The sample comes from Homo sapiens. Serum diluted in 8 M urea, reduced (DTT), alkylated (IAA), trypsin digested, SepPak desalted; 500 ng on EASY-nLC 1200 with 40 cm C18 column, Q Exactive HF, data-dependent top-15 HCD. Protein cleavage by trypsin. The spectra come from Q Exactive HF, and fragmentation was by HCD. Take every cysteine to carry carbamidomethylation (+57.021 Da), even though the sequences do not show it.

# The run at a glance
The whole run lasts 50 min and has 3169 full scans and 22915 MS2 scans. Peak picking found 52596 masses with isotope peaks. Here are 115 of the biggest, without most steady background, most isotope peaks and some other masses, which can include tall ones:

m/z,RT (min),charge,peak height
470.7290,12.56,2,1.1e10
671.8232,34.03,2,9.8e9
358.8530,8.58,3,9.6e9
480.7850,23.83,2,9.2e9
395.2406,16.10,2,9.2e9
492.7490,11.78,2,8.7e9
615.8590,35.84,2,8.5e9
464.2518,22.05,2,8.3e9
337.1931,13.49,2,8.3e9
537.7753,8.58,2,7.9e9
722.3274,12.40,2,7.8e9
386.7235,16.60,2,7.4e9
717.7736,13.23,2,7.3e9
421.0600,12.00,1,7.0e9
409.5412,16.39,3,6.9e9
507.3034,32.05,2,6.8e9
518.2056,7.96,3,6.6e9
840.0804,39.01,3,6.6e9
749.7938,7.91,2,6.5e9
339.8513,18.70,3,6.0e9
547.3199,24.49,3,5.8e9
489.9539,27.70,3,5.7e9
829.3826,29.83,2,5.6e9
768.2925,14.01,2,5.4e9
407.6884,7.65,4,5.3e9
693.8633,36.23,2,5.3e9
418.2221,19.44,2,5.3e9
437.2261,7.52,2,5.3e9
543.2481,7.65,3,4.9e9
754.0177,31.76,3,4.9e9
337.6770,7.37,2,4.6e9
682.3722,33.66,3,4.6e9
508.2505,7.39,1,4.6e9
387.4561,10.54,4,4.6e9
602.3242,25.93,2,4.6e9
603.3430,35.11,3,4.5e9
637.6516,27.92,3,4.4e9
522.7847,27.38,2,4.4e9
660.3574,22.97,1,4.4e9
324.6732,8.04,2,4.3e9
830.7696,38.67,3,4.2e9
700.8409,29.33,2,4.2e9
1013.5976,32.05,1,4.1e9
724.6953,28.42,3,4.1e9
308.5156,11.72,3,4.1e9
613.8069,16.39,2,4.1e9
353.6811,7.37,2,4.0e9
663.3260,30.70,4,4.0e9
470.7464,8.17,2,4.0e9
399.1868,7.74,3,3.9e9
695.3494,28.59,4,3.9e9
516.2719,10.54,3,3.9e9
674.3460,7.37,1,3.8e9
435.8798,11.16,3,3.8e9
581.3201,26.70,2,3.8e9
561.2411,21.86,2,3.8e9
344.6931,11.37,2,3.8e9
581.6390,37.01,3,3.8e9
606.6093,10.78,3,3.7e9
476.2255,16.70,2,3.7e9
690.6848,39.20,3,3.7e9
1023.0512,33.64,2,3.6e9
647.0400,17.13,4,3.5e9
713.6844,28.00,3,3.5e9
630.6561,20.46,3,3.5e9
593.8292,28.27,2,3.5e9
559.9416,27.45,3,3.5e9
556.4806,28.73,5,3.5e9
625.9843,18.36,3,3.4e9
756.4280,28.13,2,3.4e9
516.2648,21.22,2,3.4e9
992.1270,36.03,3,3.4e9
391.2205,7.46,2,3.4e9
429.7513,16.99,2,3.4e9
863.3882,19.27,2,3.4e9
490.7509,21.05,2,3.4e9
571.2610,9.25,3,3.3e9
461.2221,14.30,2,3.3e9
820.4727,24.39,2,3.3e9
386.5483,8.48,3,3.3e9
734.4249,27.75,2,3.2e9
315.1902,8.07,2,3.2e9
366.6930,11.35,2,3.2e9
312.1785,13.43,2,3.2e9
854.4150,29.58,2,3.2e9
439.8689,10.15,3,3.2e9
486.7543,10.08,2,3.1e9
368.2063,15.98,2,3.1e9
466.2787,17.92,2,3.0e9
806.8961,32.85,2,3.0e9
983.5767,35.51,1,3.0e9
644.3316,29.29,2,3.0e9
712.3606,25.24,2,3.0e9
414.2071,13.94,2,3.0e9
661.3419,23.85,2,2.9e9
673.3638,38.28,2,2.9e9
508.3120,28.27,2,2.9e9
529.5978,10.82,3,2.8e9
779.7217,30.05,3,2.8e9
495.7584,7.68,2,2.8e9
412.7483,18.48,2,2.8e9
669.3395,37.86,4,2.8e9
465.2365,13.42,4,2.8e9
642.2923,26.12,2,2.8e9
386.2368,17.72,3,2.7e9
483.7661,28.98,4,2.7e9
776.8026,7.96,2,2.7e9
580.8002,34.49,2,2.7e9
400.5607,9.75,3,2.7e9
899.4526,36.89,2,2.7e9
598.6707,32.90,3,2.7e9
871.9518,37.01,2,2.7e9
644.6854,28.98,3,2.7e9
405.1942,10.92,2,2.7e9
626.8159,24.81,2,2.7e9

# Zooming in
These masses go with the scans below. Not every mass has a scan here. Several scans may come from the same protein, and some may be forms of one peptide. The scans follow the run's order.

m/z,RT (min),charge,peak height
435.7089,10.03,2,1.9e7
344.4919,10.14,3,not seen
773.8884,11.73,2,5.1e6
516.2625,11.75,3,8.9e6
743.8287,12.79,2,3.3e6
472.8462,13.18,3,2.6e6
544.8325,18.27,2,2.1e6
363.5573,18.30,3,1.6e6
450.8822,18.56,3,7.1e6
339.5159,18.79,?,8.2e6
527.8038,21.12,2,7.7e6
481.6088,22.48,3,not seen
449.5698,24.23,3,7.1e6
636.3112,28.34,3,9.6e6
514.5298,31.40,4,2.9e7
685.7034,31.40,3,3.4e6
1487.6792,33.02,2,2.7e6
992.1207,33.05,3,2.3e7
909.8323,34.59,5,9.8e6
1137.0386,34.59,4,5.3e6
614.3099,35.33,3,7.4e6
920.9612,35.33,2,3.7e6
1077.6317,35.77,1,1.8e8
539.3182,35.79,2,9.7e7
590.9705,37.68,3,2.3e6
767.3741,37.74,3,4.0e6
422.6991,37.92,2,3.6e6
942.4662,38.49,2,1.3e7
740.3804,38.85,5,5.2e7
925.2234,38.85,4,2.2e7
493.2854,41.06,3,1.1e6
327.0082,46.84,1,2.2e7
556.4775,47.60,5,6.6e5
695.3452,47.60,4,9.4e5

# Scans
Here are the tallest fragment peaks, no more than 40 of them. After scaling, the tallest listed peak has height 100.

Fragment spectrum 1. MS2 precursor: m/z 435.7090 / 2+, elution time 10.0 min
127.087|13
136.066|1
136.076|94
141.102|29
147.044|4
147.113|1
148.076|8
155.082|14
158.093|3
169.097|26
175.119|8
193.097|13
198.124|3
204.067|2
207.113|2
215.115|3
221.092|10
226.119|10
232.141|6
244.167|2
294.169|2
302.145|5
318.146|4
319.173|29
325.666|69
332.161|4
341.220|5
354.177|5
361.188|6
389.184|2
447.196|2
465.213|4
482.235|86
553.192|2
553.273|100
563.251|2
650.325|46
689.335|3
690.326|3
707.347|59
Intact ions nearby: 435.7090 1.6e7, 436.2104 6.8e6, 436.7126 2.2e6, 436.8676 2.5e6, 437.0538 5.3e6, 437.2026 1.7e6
Interpreted peaks: 175.12 y1+ +R; 232.14 y2+ +G; 319.17 y3+ +S; 482.24 y4+ +Y; 553.27 y5+ +A; 650.33 y6+ +P; 325.67 y6++; 707.35 y7+ +G; 354.18 y7++; 221.09 b2+ +YG; 318.15 b3+ +P; 389.18 b4+ +A; 158.09 y1-NH3+; 215.12 y2-NH3+; 302.15 y3-NH3+; 465.21 y4-NH3+; 689.34 y7-H2O+; 690.33 y7-NH3+; 193.10 a2+; 361.19 a4+; 127.09 internal GP-CO; 141.10 internal PA-CO; 155.08 internal GP; 169.10 internal PA; 226.12 internal GPA; 332.16 internal PAY; 136.08 Imm-Y
Proposed peptide: YGPAYSGR (99%)
From: Pregnancy-specific beta-1-glycoprotein 1 (PSG1, P11464) (or a close relative)

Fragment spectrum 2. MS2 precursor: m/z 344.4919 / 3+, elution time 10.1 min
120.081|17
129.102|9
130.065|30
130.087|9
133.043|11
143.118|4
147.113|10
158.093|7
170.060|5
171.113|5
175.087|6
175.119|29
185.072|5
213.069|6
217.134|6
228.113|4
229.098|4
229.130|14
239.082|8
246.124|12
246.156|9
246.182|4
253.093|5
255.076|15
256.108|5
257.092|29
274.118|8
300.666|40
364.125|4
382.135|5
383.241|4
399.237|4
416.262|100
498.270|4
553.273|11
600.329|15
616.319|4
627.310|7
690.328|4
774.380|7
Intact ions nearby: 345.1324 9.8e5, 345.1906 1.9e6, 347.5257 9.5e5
Interpreted peaks: 147.11 y1+ +K; 246.18 y2+ +V; 383.24 y3+ +H; 498.27 y4+ +D; 627.31 y5+ +E; 774.38 y6+ +F; 129.10 y1-H2O+; 130.09 y1-NH3+; 133.04 a1+; 120.08 Imm-F
Proposed peptide: CPFEDHVK (98%)
From: Albumin (ALB, P02768)

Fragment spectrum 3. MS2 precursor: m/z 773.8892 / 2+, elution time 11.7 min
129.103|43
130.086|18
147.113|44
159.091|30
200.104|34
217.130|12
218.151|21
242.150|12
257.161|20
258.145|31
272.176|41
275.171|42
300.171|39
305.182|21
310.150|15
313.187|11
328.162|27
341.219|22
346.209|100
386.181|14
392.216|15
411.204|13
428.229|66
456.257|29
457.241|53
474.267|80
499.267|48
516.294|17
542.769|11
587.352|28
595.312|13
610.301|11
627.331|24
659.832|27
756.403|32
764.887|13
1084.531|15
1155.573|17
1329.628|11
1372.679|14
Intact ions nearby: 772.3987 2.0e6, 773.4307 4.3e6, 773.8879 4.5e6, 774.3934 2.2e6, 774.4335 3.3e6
Interpreted peaks: 147.11 y1+ +K; 218.15 y2+ +A; 305.18 y3+ +S; 392.22 y4+ +S; 595.31 y11++; 659.83 y12++ +E; 1084.53 b9+; 542.77 b9++; 1155.57 b10+ +A; 1329.63 b12+ +SS; 129.10 y1-H2O+; 130.09 y1-NH3+; 764.89 prec-H2O++
Proposed peptide: LDELRDEGK(+27.99)ASSAK (85%); or none of these (15%)
From: Albumin (ALB, P02768)

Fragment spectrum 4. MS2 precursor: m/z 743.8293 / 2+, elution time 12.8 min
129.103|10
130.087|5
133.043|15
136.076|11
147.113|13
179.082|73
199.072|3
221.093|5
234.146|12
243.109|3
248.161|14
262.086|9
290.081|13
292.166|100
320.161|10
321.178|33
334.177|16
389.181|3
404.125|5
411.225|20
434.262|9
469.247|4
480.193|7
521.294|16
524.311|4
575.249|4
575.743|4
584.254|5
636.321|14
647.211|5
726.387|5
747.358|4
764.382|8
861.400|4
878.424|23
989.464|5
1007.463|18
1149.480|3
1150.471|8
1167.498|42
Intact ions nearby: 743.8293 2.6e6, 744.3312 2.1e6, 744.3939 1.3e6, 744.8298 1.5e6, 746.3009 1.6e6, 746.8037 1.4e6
Interpreted peaks: 147.11 y1+ +K; 234.15 y2+ +S; 321.18 y3+ +S; 434.26 y4+ +I; 521.29 y5+ +S; 636.32 y6+ +D; 764.38 y7+ +Q; 878.42 y8+ +N; 1007.46 y9+ +E; 1167.50 y10+ +C; 584.25 y10++; 320.16 b2+ +(+43.01)-YI; 480.19 b3+ +C; 129.10 y1-H2O+; 130.09 y1-NH3+; 747.36 y7-NH3+; 861.40 y8-NH3+; 989.46 y9-H2O+; 1149.48 y10-H2O+; 1150.47 y10-NH3+; 575.25 y10-H2O++; 575.74 y10-NH3++; 179.08 a1+; 292.17 a2+; 243.11 internal NQ; 262.09 internal CE-CO; 290.08 internal CE; 404.13 internal CEN; 133.04 Imm-C(cam); 136.08 Imm-Y
Proposed peptide: (+43.01)-YICENQDSISSK (65%); or none of these (35%)
From: Albumin (ALB, P02768), if the peptide is right

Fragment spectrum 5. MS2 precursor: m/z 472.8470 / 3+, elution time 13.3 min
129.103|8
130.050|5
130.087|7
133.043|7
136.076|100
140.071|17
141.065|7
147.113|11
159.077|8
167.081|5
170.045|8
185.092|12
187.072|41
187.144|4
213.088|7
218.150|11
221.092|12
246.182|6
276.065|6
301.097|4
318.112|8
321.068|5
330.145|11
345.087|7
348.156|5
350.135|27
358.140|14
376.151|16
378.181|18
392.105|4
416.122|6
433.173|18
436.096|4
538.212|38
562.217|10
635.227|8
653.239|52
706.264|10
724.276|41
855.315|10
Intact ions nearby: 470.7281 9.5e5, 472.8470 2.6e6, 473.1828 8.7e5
Interpreted peaks: 147.11 y1+ +K; 218.15 y2+ +A; 378.18 y3+ +C; 538.21 y4+ +C; 653.24 y5+ +D; 724.28 y6+ +A; 855.32 y7+ +M; 213.09 b2+ +(-18.01)-ET; 376.15 b3+ +Y; 433.17 b4+ +G; 562.22 b5+ +E; 129.10 y1-H2O+; 130.09 y1-NH3+; 635.23 y5-H2O+; 706.26 y6-H2O+; 358.14 b3-H2O+; 185.09 a2+; 348.16 a3+; 159.08 internal GE-CO; 187.07 internal GE; 221.09 internal YG; 276.07 internal DC; 318.11 internal GEM; 321.07 internal CC; 350.14 internal YGE; 392.11 internal CCA; 436.10 internal DCC; 133.04 Imm-C(cam); 136.08 Imm-Y
Proposed peptide: (-18.01)-ETYGEMADCCAK (70%); or none of these (30%)
From: Albumin (ALB, P02768), if the peptide is right

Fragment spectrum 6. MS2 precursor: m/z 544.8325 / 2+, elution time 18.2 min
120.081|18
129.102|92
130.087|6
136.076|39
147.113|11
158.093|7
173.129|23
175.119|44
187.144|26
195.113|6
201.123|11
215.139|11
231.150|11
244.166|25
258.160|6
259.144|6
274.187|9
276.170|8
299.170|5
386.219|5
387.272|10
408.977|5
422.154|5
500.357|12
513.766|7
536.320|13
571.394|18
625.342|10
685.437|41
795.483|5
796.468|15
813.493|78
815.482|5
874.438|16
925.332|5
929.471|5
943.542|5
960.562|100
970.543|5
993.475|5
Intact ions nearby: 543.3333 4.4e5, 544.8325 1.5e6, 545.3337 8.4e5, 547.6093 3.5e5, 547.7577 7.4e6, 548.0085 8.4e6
Interpreted peaks: 175.12 y1+ +R; 274.19 y2+ +V; 387.27 y3+ +L; 500.36 y4+ +L; 571.39 y5+ +A; 685.44 y6+ +N; 813.49 y7+ +Q; 960.56 y8+ +F; 276.17 b2+ +KF; 815.48 b7+; 158.09 y1-NH3+; 796.47 y7-NH3+; 943.54 y8-NH3+; 258.16 b2-H2O+; 259.14 b2-NH3+; 386.22 b3-H2O+; 536.32 prec-NH3++; 299.17 internal NAL; 120.08 Imm-F
Proposed peptide: KFQNALLVR (99%)
From: Albumin (ALB, P02768)

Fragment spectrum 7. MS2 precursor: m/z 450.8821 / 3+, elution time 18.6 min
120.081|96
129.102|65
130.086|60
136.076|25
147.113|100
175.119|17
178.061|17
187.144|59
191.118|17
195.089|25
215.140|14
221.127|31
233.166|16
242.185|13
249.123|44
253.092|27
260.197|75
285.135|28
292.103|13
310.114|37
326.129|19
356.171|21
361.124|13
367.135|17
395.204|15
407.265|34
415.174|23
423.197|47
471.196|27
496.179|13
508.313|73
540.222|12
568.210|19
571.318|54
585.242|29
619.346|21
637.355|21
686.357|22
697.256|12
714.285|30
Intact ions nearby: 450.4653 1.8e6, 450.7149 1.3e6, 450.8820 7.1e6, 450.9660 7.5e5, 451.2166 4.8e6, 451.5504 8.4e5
Interpreted peaks: 147.11 y1+ +K; 260.20 y2+ +L; 407.27 y3+ +F; 508.31 y4+ +T; 637.36 y5+ +E; 356.17 b3+ +AFH; 471.20 b4+ +D; 585.24 b5+ +N; 714.29 b6+ +E; 129.10 y1-H2O+; 130.09 y1-NH3+; 242.19 y2-H2O+; 619.35 y5-H2O+; 568.21 b5-NH3+; 697.26 b6-NH3+; 191.12 a2+; 221.13 internal TF-CO; 249.12 internal TF; 253.09 internal HD; 285.14 internal FH; 367.14 internal HDN; 496.18 internal HDNE; 120.08 Imm-F
Proposed peptide: AFHDNEETFLK (99%)
From: Albumin (ALB, P02768)

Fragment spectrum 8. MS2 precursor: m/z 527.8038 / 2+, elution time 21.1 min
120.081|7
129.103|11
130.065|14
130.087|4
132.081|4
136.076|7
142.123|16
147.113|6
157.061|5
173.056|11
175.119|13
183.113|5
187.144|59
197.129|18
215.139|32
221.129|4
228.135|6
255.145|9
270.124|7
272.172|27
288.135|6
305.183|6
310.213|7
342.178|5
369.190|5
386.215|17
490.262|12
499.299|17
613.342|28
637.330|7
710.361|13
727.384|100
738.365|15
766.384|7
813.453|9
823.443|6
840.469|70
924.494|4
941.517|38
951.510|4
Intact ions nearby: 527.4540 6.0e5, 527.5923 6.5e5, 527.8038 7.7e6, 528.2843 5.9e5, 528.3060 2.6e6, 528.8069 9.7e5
Interpreted peaks: 175.12 y1+ +R; 272.17 y2+ +P; 386.22 y3+ +N; 499.30 y4+ +L; 613.34 y5+ +N; 727.38 y6+ +N; 840.47 y7+ +I; 941.52 y8+ +T; 215.14 b2+ +IT; 255.15 y2-NH3+; 369.19 y3-NH3+; 710.36 y6-NH3+; 823.44 y7-NH3+; 924.49 y8-NH3+; 197.13 b2-H2O+; 310.21 b3-H2O+; 187.14 a2+; 228.14 internal IN; 342.18 internal INN
Proposed peptide: ITINNLNPR (99%)
From: Pregnancy-specific beta-1-glycoprotein 1 (PSG1, P11464) (or a close relative)

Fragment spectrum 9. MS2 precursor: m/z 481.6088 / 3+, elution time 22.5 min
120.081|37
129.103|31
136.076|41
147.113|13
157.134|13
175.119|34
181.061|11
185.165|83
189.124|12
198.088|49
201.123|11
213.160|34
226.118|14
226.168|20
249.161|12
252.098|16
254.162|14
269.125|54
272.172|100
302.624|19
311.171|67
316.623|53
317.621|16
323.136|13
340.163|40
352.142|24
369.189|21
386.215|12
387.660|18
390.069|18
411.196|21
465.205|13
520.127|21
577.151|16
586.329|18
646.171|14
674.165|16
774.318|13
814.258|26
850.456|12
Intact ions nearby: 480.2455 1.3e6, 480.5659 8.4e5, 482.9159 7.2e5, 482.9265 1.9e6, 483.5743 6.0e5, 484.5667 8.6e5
Compared with scan 8, this peptide measures about 388.21 Da heavier. Recurring here: scan 8's y1+, y2+ and y3+.
Interpreted peaks: 175.12 y1+ +R; 272.17 y2+ +P; 386.22 y3+ +N; 586.33 b10++; 254.16 y2-H2O+; 369.19 y3-NH3+; 136.08 Imm-Y
Proposed peptide: KPYITINNLNPR (50%); or none of these (50%)
From: Pregnancy-specific beta-1-glycoprotein 1 (PSG1, P11464) (or a close relative), if the peptide is right

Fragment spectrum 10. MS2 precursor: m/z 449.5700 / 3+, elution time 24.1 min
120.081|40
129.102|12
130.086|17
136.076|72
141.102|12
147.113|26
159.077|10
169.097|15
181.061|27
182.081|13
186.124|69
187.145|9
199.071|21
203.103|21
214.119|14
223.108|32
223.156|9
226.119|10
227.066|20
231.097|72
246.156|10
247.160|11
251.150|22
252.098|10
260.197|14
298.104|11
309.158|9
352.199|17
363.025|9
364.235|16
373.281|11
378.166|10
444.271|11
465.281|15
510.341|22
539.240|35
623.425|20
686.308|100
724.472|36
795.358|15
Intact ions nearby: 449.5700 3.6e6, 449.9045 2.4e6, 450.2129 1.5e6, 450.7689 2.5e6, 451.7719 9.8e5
Interpreted peaks: 147.11 y1+ +K; 260.20 y2+ +I; 373.28 y3+ +I; 187.15 y3++; 510.34 y4+ +H; 623.43 y5+ +L; 724.47 y6+ +T; 444.27 y7++ +Y; 129.10 y1-H2O+; 130.09 y1-NH3+; 247.16 y4-NH3++; 227.07 b2-H2O+; 298.10 b3-H2O+; 352.20 internal TLH; 364.24 internal LHI; 465.28 internal TLHI; 136.08 Imm-Y
Proposed peptide: EDAGSYTLHIIK (99%)
From: Pregnancy-specific beta-1-glycoprotein 1 (PSG1, P11464) (or a close relative)

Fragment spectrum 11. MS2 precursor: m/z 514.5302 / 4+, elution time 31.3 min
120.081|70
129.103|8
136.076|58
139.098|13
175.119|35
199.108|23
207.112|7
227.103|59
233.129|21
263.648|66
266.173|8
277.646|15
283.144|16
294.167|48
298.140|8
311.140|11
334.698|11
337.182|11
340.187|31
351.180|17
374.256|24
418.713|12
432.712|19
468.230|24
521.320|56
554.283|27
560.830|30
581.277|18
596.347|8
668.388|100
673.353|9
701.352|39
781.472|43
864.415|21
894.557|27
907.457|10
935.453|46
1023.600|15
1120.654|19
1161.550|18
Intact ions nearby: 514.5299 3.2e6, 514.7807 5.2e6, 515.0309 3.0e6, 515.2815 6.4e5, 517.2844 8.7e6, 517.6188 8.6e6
Interpreted peaks: 175.12 y1+ +R; 521.32 y4+ +FAK; 668.39 y5+ +F; 334.70 y5++; 781.47 y6+ +L; 894.56 y7+ +L; 1023.60 y8+ +E; 1120.65 y9+ +P; 560.83 y9++; 596.35 y10++ +A; 294.17 b2+ +RH; 554.28 b4+ +PY; 277.65 b4++; 701.35 b5+ +F; 351.18 b5++; 864.42 b6+ +Y; 432.71 b6++; 935.45 b7+ +A; 468.23 b7++; 1161.55 b9+ +PE; 581.28 b9++; 266.17 a2+; 673.35 a5+; 907.46 a7+; 199.11 internal PE-CO; 227.10 internal PE; 283.14 internal YF-CO; 298.14 internal APE; 311.14 internal YF; 340.19 internal PEL; 120.08 Imm-F; 136.08 Imm-Y
Proposed peptide: RHPYFYAPELLFFAKR (99%)
From: Albumin (ALB, P02768)

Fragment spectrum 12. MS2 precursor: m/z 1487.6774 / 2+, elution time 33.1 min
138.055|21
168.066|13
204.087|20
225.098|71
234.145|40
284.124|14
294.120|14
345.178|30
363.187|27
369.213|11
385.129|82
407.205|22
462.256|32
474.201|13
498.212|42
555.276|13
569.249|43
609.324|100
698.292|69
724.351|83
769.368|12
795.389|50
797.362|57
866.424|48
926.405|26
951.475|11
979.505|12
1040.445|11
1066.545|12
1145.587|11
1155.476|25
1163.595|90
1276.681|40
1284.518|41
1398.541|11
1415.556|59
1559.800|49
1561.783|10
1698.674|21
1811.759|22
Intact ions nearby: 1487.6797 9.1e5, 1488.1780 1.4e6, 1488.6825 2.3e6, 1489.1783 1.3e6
Interpreted peaks: 234.15 y2+ +SK; 363.19 y3+ +E; 462.26 y4+ +V; 609.32 y5+ +F; 724.35 y6+ +D; 795.39 y7+ +A; 866.42 y8+ +A; 979.51 y9+ +L; 1066.55 y10+ +S; 1163.60 y11+ +P; 1276.68 y12+ +L; 1559.80 y15+ +PAD; 225.10 b2+ +SH; 385.13 b3+ +C; 498.21 b4+ +I; 569.25 b5+ +A; 698.29 b6+ +E; 797.36 b7+ +V; 926.41 b8+ +E; 1040.45 b9+ +N; 1155.48 b10+ +D; 1284.52 b11+ +E; 1415.56 b12+ +M; 1698.67 b15+ +PAD; 1811.76 b16+ +L; 345.18 y3-H2O+; 1145.59 y11-H2O+; 1398.54 b12-NH3+; 769.37 a7+; 284.12 internal PAD; 369.21 internal PSLA; 474.20 internal CIAE; 555.28 internal PSLAAD
Proposed peptide: SHCIAEVENDEMPADLPSLAADFVESK (99%)
From: Albumin (ALB, P02768)

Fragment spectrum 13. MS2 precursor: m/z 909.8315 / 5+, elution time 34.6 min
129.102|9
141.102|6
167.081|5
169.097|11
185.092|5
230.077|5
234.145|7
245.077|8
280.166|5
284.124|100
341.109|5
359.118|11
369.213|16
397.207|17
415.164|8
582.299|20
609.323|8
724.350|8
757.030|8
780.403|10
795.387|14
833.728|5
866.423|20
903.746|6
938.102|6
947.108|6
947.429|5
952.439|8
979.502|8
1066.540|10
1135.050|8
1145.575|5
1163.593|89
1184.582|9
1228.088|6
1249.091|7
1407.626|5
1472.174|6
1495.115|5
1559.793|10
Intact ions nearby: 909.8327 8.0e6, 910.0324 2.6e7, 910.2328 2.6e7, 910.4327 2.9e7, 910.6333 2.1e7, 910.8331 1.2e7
Interpreted peaks: 234.15 y2+ +SK; 609.32 y5+ +FVE; 724.35 y6+ +D; 795.39 y7+ +A; 866.42 y8+ +A; 979.50 y9+ +L; 1066.54 y10+ +S; 1163.59 y11+ +P; 582.30 y11++; 1559.79 y15+; 780.40 y15++; 1135.05 b18++; 757.03 b18+++; 1184.58 b19++ +V; 1249.09 b20++ +E; 952.44 b23+++ +NDE; 1145.58 y11-H2O+; 397.21 b3-NH3+; 129.10 a1+; 141.10 internal PA-CO; 167.08 internal PS-H2O; 169.10 internal PA; 185.09 internal PS; 230.08 internal ND; 245.08 internal DE; 284.12 internal PAD; 341.11 internal END-H2O; 359.12 internal END; 369.21 internal PSLA; 415.16 internal MPAD
Proposed peptide: (+43.01)-LKECCEKPLLEKSHCIAEVENDEMPADLPSLAADFVESK (35%); or none of these (65%)
From: Albumin (ALB, P02768), if the peptide is right

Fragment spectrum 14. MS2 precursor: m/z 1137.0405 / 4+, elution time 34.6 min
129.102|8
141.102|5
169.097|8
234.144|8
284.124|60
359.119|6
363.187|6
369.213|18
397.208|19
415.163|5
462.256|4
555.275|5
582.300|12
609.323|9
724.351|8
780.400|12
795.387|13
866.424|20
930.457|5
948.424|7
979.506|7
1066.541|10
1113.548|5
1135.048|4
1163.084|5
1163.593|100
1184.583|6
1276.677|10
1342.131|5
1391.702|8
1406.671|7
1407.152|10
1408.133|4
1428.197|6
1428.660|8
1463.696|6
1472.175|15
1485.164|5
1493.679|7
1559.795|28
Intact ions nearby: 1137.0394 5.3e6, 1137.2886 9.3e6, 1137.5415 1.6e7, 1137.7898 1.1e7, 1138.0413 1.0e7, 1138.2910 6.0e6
Interpreted peaks: none
Proposed peptide: unidentified

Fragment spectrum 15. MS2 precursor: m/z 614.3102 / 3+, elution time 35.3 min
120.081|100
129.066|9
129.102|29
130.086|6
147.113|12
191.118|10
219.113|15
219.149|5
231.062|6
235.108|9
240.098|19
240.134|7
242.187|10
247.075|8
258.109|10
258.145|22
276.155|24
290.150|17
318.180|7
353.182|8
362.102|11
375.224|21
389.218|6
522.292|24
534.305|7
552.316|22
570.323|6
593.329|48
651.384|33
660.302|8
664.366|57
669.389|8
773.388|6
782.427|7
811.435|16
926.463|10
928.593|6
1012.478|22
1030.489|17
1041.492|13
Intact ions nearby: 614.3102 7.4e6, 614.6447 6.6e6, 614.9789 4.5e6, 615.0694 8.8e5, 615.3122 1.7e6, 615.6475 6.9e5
Interpreted peaks: 147.11 y1+ +K; 276.16 y2+ +E; 375.22 y3+ +V; 522.29 y4+ +F; 593.33 y5+ +A; 664.37 y6+ +A; 811.44 y7+ +F; 926.46 y8+ +D; 1041.49 y9+ +D; 258.11 b2+ +EQ; 570.32 b5+ +LKA; 669.39 b6+ +V; 1030.49 b9+ +MDD; 129.10 y1-H2O+; 130.09 y1-NH3+; 258.15 y2-H2O+; 240.10 b2-H2O+; 353.18 b3-H2O+; 552.32 b5-H2O+; 651.38 b6-H2O+; 782.43 b7-H2O+; 1012.48 b9-H2O+; 191.12 internal FA-CO; 219.11 internal FA; 231.06 internal DD; 242.19 internal LK; 247.08 internal MD; 290.15 internal FAA; 318.18 internal AFV; 362.10 internal MDD; 389.22 internal AAFV; 120.08 Imm-F
Proposed peptide: EQLKAVMDDFAAFVEK (99%)
From: Albumin (ALB, P02768)

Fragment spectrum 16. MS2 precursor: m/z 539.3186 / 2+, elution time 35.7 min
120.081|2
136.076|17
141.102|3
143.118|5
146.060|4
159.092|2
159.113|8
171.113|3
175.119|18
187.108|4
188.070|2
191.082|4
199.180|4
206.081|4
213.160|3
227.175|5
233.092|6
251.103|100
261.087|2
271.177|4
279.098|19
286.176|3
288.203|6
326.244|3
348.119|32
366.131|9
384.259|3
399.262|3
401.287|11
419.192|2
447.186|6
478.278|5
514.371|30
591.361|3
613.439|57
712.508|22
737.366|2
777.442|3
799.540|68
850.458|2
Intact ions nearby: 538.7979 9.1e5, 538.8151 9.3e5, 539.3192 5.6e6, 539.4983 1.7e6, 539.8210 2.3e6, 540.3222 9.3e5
Interpreted peaks: 175.12 y1+ +R; 288.20 y2+ +L; 401.29 y3+ +L; 514.37 y4+ +L; 613.44 y5+ +V; 712.51 y6+ +V; 799.54 y7+ +S; 279.10 b2+ +DY; 366.13 b3+ +S; 271.18 y2-NH3+; 384.26 y3-NH3+; 261.09 b2-H2O+; 348.12 b3-H2O+; 447.19 b4-H2O+; 251.10 a2+; 159.11 internal SV-CO; 187.11 internal SV; 199.18 internal LL-CO; 213.16 internal VL; 227.18 internal LL; 286.18 internal SVV; 326.24 internal VLL; 399.26 internal SVVL; 136.08 Imm-Y
Proposed peptide: DYSVVLLLR (99%)
From: Albumin (ALB, P02768)

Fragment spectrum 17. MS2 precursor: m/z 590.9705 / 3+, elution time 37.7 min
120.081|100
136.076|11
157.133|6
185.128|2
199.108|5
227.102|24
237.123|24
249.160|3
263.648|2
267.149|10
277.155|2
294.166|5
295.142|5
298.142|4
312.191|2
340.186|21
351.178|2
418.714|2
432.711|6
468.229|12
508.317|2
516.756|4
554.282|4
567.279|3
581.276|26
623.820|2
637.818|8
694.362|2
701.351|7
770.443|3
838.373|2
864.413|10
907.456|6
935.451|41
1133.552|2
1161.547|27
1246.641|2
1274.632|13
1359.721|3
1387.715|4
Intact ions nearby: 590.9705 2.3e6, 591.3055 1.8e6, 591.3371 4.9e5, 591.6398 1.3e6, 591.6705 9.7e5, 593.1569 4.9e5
Against scan 11, this peptide measures about 284.20 Da lighter. Shared peaks include scan 11's b5+, b5++, b6+, b6++, b7+, b7++, b9+ and b9++. Moved by the same mass: scan 11's y4+ to 237.12 (y2+ here).
Interpreted peaks: 237.12 y2+ +FA; 294.17 b2+ +RH; 554.28 b4+ +PY; 701.35 b5+ +F; 351.18 b5++; 864.41 b6+ +Y; 432.71 b6++; 935.45 b7+ +A; 468.23 b7++; 516.76 b8++ +P; 1161.55 b9+ +E; 581.28 b9++; 1274.63 b10+ +L; 637.82 b10++; 1387.72 b11+ +L; 694.36 b11++; 907.46 a7+; 1133.55 a9+; 1246.64 a10+; 1359.72 a11+; 199.11 internal PE-CO; 227.10 internal PE; 267.15 internal FF-CO; 295.14 internal FF; 298.14 internal APE; 340.19 internal PEL; 120.08 Imm-F; 136.08 Imm-Y
Proposed peptide: RHPYFYAPELLFFA (99%)
From: Albumin (ALB, P02768)

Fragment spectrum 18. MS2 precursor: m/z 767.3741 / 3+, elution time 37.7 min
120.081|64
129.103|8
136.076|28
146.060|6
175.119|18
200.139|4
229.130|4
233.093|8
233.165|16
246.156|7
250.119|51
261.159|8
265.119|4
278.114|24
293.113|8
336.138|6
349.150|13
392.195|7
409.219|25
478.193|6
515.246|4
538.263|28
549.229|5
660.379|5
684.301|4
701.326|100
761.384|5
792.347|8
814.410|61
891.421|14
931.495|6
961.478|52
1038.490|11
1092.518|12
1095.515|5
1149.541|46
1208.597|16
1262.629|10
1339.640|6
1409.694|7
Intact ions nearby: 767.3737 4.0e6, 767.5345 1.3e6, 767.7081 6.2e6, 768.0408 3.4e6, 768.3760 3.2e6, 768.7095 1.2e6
Interpreted peaks: 175.12 y1+ +R; 246.16 y2+ +A; 409.22 y3+ +Y; 538.26 y4+ +E; 701.33 y5+ +Y; 814.41 y6+ +L; 961.48 y7+ +F; 1092.52 y8+ +M; 1149.54 y9+ +G; 1262.63 y10+ +L; 1409.69 y11+ +F; 278.11 b2+ +NY; 349.15 b3+ +A; 478.19 b4+ +E; 549.23 b5+ +A; 792.35 b7+ +KD; 891.42 b8+ +V; 1038.49 b9+ +F; 1208.60 b11+ +LG; 1339.64 b12+ +M; 229.13 y2-NH3+; 392.20 y3-NH3+; 684.30 y5-NH3+; 250.12 a2+; 200.14 internal AK; 233.17 internal FL-CO; 261.16 internal FL; 265.12 internal YE-CO; 293.11 internal YE; 336.14 internal GMF; 120.08 Imm-F; 136.08 Imm-Y
Proposed peptide: NYAEAKDVFLGMFLYEYAR (99%)
From: Albumin (ALB, P02768)

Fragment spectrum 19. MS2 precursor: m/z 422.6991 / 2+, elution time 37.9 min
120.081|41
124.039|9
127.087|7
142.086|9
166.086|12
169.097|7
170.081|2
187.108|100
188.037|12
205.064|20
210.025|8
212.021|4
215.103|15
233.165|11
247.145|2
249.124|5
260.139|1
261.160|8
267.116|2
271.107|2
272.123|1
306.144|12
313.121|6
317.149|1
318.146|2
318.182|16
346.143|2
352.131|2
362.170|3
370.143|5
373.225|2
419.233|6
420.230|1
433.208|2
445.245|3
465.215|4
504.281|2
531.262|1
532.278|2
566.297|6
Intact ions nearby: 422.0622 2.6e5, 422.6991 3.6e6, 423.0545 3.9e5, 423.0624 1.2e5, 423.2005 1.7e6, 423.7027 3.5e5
Interpreted peaks: 166.09 y1+ +F; 313.12 y2+ +M(+15.99); 370.14 y3+ +G; 215.10 b2+ +DV; 362.17 b3+ +F; 532.28 b5+ +LG; 249.12 y2-CH4SO+; 306.14 y3-CH4SO+; 352.13 y3-H2O+; 465.22 y4-H2O+; 566.30 y5-CH4SO+; 187.11 a2+; 504.28 a5+; 205.06 internal GM(+15.99); 233.17 internal FL-CO; 247.15 internal VF; 261.16 internal FL; 318.15 internal LGM(+15.99); 318.18 internal FLG; 120.08 Imm-F
Proposed peptide: DVFLGM(+15.99)F (98%)
From: Albumin (ALB, P02768)

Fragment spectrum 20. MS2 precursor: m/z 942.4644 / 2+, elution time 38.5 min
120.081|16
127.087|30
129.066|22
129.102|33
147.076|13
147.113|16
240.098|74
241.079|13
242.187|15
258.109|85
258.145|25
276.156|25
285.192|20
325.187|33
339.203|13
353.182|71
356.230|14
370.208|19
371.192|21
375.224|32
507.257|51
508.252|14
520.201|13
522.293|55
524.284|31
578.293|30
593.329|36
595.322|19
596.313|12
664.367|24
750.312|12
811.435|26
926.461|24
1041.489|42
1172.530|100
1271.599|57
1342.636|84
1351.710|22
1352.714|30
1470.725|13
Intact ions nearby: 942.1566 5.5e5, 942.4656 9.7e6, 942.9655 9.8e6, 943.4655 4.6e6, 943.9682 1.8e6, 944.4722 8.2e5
Relative to scan 15, this peptide measures about 43.01 Da heavier. The peaks in common include that scan's y2+, y3+, y4+, y5+, y6+, y7+, y8+ and y9+.
Interpreted peaks: 147.11 y1+ +K; 276.16 y2+ +E; 375.22 y3+ +V; 522.29 y4+ +F; 593.33 y5+ +A; 664.37 y6+ +A; 811.44 y7+ +F; 926.46 y8+ +D; 1041.49 y9+ +D; 1172.53 y10+ +M; 1271.60 y11+ +V; 1342.64 y12+ +A; 258.11 b2+ +EQ; 371.19 b3+ +L; 129.10 y1-H2O+; 258.15 y2-H2O+; 240.10 b2-H2O+; 241.08 b2-NH3+; 353.18 b3-H2O+; 524.28 b4-H2O+; 595.32 b5-H2O+; 285.19 internal LK(+43.01); 356.23 internal LK(+43.01)A; 120.08 Imm-F
Proposed peptide: EQLK(+43.01)AVMDDFAAFVEK (90%)
From: Albumin (ALB, P02768)

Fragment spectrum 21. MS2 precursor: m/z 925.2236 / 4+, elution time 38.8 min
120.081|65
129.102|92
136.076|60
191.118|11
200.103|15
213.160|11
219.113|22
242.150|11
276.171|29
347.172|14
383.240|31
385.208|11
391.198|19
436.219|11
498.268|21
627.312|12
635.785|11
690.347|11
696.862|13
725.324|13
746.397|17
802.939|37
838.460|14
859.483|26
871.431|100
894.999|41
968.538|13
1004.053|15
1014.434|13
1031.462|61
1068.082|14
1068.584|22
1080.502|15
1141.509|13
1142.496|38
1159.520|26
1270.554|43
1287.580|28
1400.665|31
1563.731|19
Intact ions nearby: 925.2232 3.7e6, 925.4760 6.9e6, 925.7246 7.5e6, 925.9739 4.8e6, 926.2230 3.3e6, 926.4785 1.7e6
Relative to scan 2, this peptide measures about 2666.41 Da heavier. The peaks in common include that scan's y3+, y4+ and y5+.
Interpreted peaks: 383.24 y3+ +HVK; 498.27 y4+ +D; 627.31 y5+ +E; 871.43 y7+ +PF; 436.22 y7++; 1031.46 y8+ +C; 1159.52 y9+ +Q; 1287.58 y10+ +Q; 1400.67 y11+ +L; 1563.73 y12+ +Y; 276.17 b2+ +FK; 391.20 b3+ +D; 690.35 b6+ +LGE; 1080.50 b9+ +ENF; 696.86 b12++ +KAL; 746.40 b13++ +V; 802.94 b14++ +L; 859.48 b15++ +I; 895.00 b16++ +A; 968.54 b17++ +F; 1004.05 b18++ +A; 1068.08 b19++ +Q; 129.10 y1-H2O+; 1014.43 y8-NH3+; 1141.51 y9-H2O+; 1142.50 y9-NH3+; 1270.55 y10-NH3+; 635.79 y10-NH3++; 191.12 internal AF-CO; 200.10 internal AQ; 213.16 internal LV; 219.11 internal AF; 242.15 internal LQ; 347.17 internal FAQ; 725.32 internal PFEDHV; 120.08 Imm-F; 136.08 Imm-Y; 1068.58 b19++ M+1
Proposed peptide: FKDLGEENFKALVLIAFAQYLQQCPFEDHVK (99%)
From: Albumin (ALB, P02768)

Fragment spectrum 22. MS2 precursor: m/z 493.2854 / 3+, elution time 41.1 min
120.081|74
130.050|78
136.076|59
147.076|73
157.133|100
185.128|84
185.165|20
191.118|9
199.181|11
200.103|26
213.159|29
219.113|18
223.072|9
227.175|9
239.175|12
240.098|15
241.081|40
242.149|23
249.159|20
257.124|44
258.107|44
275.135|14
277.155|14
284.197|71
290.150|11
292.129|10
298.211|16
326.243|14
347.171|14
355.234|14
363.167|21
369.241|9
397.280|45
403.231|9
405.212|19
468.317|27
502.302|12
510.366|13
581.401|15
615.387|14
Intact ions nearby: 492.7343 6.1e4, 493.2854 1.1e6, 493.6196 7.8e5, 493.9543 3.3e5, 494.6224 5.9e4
Interpreted peaks: 147.08 y1+ +Q; 275.14 y2+ +Q; 185.13 b2+ +AL; 284.20 b3+ +V; 397.28 b4+ +L; 510.37 b5+ +I; 581.40 b6+ +A; 130.05 y1-NH3+; 257.12 y2-H2O+; 258.11 y2-NH3+; 157.13 a2+; 185.17 internal LV-CO; 191.12 internal AF-CO; 199.18 internal LI-CO; 200.10 internal AQ; 213.16 internal LV; 219.11 internal AF; 227.18 internal LI; 242.15 internal LQ; 249.16 internal YL-CO; 277.16 internal YL; 290.15 internal AFA; 292.13 internal QY; 298.21 internal LIA; 326.24 internal LVL; 347.17 internal FAQ; 363.17 internal AQY; 403.23 internal IAFA; 405.21 internal QYL; 120.08 Imm-F; 136.08 Imm-Y
Proposed peptide: ALVLIAFAQYLQQ (99%)
From: Albumin (ALB, P02768)

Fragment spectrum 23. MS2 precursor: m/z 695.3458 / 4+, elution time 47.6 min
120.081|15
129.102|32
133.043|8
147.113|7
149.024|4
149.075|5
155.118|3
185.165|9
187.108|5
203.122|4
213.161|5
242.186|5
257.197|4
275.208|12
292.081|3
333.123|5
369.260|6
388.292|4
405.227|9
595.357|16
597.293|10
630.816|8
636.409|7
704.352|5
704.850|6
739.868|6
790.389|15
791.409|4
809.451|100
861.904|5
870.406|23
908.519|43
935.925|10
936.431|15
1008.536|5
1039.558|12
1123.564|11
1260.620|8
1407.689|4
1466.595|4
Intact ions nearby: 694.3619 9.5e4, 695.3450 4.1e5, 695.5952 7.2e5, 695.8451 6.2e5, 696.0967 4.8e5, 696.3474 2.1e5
Interpreted peaks: 147.11 y1+ +K; 275.21 y2+ +K; 388.29 y3+ +L; 636.41 y5+ +TF; 1008.54 y8+ +NEE; 1123.56 y9+ +D; 1260.62 y10+ +H; 630.82 y10++; 1407.69 y11+ +F; 704.35 y11++; 739.87 y12++ +A; 790.39 y13++ +T; 870.41 y14++ +C; 935.93 y15++ +M; 213.16 b2+ +LV; 369.26 b3+ +R; 595.36 b5+ +PE; 809.45 b7+ +VD; 405.23 b7++; 908.52 b8+ +V; 1039.56 b9+ +M; 129.10 y1-H2O+; 257.20 y2-H2O+; 861.90 y14-NH3++; 185.17 a2+; 242.19 internal LK; 292.08 internal MC; 333.12 internal CTA; 120.08 Imm-F; 133.04 Imm-C(cam); 704.85 y11++ M+1; 936.43 y15++ M+1
Proposed peptide: LVRPEVDVMCTAFHDNEETFLKK (99%)
From: Albumin (ALB, P02768)

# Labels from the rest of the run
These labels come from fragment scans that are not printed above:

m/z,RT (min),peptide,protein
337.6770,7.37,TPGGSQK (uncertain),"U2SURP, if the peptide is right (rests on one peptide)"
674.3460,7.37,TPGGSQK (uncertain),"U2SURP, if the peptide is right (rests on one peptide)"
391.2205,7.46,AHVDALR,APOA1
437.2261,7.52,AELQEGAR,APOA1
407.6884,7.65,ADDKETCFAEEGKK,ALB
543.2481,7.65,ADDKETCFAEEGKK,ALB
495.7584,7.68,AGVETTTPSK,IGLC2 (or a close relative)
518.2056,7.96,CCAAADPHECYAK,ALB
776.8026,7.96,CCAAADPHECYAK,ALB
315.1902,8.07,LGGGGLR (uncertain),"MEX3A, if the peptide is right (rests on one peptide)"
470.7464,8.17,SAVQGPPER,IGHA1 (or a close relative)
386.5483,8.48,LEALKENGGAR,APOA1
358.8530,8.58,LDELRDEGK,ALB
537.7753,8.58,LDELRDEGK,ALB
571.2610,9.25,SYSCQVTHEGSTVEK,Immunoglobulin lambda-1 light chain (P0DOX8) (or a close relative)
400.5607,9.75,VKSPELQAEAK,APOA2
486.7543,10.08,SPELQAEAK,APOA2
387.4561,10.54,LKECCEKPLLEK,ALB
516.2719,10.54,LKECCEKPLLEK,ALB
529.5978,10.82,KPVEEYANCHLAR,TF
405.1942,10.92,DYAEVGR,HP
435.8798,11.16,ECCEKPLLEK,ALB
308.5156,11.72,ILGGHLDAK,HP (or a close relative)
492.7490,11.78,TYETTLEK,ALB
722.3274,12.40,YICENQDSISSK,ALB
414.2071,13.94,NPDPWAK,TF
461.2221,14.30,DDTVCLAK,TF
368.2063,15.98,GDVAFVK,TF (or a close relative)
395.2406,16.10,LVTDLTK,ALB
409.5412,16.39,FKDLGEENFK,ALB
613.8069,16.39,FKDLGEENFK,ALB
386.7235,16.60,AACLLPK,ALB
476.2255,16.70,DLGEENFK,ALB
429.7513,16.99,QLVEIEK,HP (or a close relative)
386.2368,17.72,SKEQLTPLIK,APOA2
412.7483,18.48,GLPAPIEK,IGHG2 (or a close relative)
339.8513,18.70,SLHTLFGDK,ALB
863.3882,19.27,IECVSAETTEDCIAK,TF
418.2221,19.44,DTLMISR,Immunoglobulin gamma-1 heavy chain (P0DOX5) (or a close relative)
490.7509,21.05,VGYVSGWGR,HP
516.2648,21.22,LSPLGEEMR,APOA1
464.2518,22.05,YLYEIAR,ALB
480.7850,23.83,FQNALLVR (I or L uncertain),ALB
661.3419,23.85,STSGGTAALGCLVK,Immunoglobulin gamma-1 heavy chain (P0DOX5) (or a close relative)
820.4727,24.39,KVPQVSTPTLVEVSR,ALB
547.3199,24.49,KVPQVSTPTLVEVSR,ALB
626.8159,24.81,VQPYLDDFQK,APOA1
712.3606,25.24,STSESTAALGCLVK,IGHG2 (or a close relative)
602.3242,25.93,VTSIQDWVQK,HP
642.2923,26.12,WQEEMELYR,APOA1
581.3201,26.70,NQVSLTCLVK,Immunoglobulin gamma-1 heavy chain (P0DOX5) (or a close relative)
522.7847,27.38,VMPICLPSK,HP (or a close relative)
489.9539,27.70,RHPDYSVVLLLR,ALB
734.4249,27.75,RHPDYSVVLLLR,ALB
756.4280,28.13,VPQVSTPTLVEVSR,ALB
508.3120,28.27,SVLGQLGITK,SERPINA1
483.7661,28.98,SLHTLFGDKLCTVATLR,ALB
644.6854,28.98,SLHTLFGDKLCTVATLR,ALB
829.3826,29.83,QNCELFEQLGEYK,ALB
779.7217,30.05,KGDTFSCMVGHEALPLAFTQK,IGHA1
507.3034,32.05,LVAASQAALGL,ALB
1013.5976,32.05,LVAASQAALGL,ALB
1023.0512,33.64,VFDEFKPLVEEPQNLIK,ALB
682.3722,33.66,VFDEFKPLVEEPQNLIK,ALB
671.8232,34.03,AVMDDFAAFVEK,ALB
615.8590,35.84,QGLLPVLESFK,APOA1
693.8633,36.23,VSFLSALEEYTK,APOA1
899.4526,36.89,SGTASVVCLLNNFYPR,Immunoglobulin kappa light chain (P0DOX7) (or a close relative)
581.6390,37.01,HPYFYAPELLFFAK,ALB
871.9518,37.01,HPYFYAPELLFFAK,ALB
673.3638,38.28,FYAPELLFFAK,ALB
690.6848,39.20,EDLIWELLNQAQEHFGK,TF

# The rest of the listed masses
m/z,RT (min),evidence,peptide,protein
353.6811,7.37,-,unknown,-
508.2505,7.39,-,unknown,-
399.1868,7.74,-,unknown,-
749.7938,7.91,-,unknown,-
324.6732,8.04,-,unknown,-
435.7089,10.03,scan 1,YGPAYSGR,PSG1 (or a close relative)
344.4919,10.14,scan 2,CPFEDHVK,ALB
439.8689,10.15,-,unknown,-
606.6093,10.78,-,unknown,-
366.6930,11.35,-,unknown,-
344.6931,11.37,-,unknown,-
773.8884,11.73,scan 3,LDELRDEGK(+27.99)ASSAK,ALB
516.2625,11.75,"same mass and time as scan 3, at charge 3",LDELRDEGK(+27.99)ASSAK,ALB
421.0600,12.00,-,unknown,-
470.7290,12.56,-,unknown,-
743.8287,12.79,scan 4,(+43.01)-YICENQDSISSK (uncertain),"ALB, if the peptide is right"
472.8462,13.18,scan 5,(-18.01)-ETYGEMADCCAK (uncertain),"ALB, if the peptide is right"
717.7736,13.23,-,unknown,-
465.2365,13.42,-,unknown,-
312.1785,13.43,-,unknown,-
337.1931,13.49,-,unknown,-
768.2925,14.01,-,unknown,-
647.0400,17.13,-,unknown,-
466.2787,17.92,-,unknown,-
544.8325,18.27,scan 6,KFQNALLVR,ALB
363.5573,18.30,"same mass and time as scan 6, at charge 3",KFQNALLVR,ALB
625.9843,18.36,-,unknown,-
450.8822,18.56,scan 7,AFHDNEETFLK,ALB
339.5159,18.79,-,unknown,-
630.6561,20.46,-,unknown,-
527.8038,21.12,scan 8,ITINNLNPR,PSG1 (or a close relative)
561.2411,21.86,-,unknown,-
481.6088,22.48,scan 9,KPYITINNLNPR (uncertain),"PSG1 (or a close relative), if the peptide is right"
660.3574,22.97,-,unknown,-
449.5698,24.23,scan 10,EDAGSYTLHIIK,PSG1 (or a close relative)
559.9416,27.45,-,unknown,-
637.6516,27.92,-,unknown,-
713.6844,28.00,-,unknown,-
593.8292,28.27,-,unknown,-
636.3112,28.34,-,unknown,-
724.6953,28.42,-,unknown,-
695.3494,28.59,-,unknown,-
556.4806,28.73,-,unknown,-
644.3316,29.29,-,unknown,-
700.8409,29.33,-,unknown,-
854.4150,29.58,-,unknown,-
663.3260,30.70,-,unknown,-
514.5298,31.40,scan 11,RHPYFYAPELLFFAKR,ALB
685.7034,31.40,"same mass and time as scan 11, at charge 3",RHPYFYAPELLFFAKR,ALB
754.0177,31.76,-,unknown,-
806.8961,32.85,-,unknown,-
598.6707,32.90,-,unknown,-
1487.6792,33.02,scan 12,SHCIAEVENDEMPADLPSLAADFVESK,ALB
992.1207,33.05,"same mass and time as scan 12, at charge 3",SHCIAEVENDEMPADLPSLAADFVESK,ALB
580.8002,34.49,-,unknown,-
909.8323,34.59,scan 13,(+43.01)-LKECCEKPLLEKSHCIAEVENDEMPADLPSLAADFVESK (only a guess),"ALB, if the peptide is right"
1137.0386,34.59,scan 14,unknown,-
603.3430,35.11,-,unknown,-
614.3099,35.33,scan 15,EQLKAVMDDFAAFVEK,ALB
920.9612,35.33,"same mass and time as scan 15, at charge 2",EQLKAVMDDFAAFVEK,ALB
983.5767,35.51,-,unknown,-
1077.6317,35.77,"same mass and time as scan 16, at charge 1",DYSVVLLLR,ALB
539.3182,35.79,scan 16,DYSVVLLLR,ALB
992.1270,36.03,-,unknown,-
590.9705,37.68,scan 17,RHPYFYAPELLFFA,ALB
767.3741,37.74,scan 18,NYAEAKDVFLGMFLYEYAR,ALB
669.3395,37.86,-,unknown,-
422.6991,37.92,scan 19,DVFLGM(+15.99)F,ALB
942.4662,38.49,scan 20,EQLK(+43.01)AVMDDFAAFVEK,ALB
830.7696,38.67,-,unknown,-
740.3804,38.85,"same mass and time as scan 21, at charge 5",FKDLGEENFKALVLIAFAQYLQQCPFEDHVK,ALB
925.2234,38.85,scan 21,FKDLGEENFKALVLIAFAQYLQQCPFEDHVK,ALB
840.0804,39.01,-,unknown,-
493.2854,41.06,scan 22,ALVLIAFAQYLQQ,ALB
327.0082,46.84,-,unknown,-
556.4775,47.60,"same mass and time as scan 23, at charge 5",LVRPEVDVMCTAFHDNEETFLKK,ALB
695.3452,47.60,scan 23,LVRPEVDVMCTAFHDNEETFLKK,ALB

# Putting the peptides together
- Scans 1, 8 and 10: 3 peptides of Pregnancy-specific beta-1-glycoprotein 1 (PSG1, P11464). These scans cover residues 91-98, 115-126 and 244-252 of its 419 residues. Each could also come from a close relative. Scan 9 may belong here too.
- Scans 2, 3, 6, 7, 11, 12, 15, 16, 17, 18, 19, 20, 21, 22 and 23: 14 peptides of Albumin (ALB, P02768). These scans cover residues 35-65, 139-161, 169-184, 206-219, 311-337, 342-360, 364-372, 426-434 and 566-581 of its 609 residues. Scans 4, 5 and 13 may belong here too.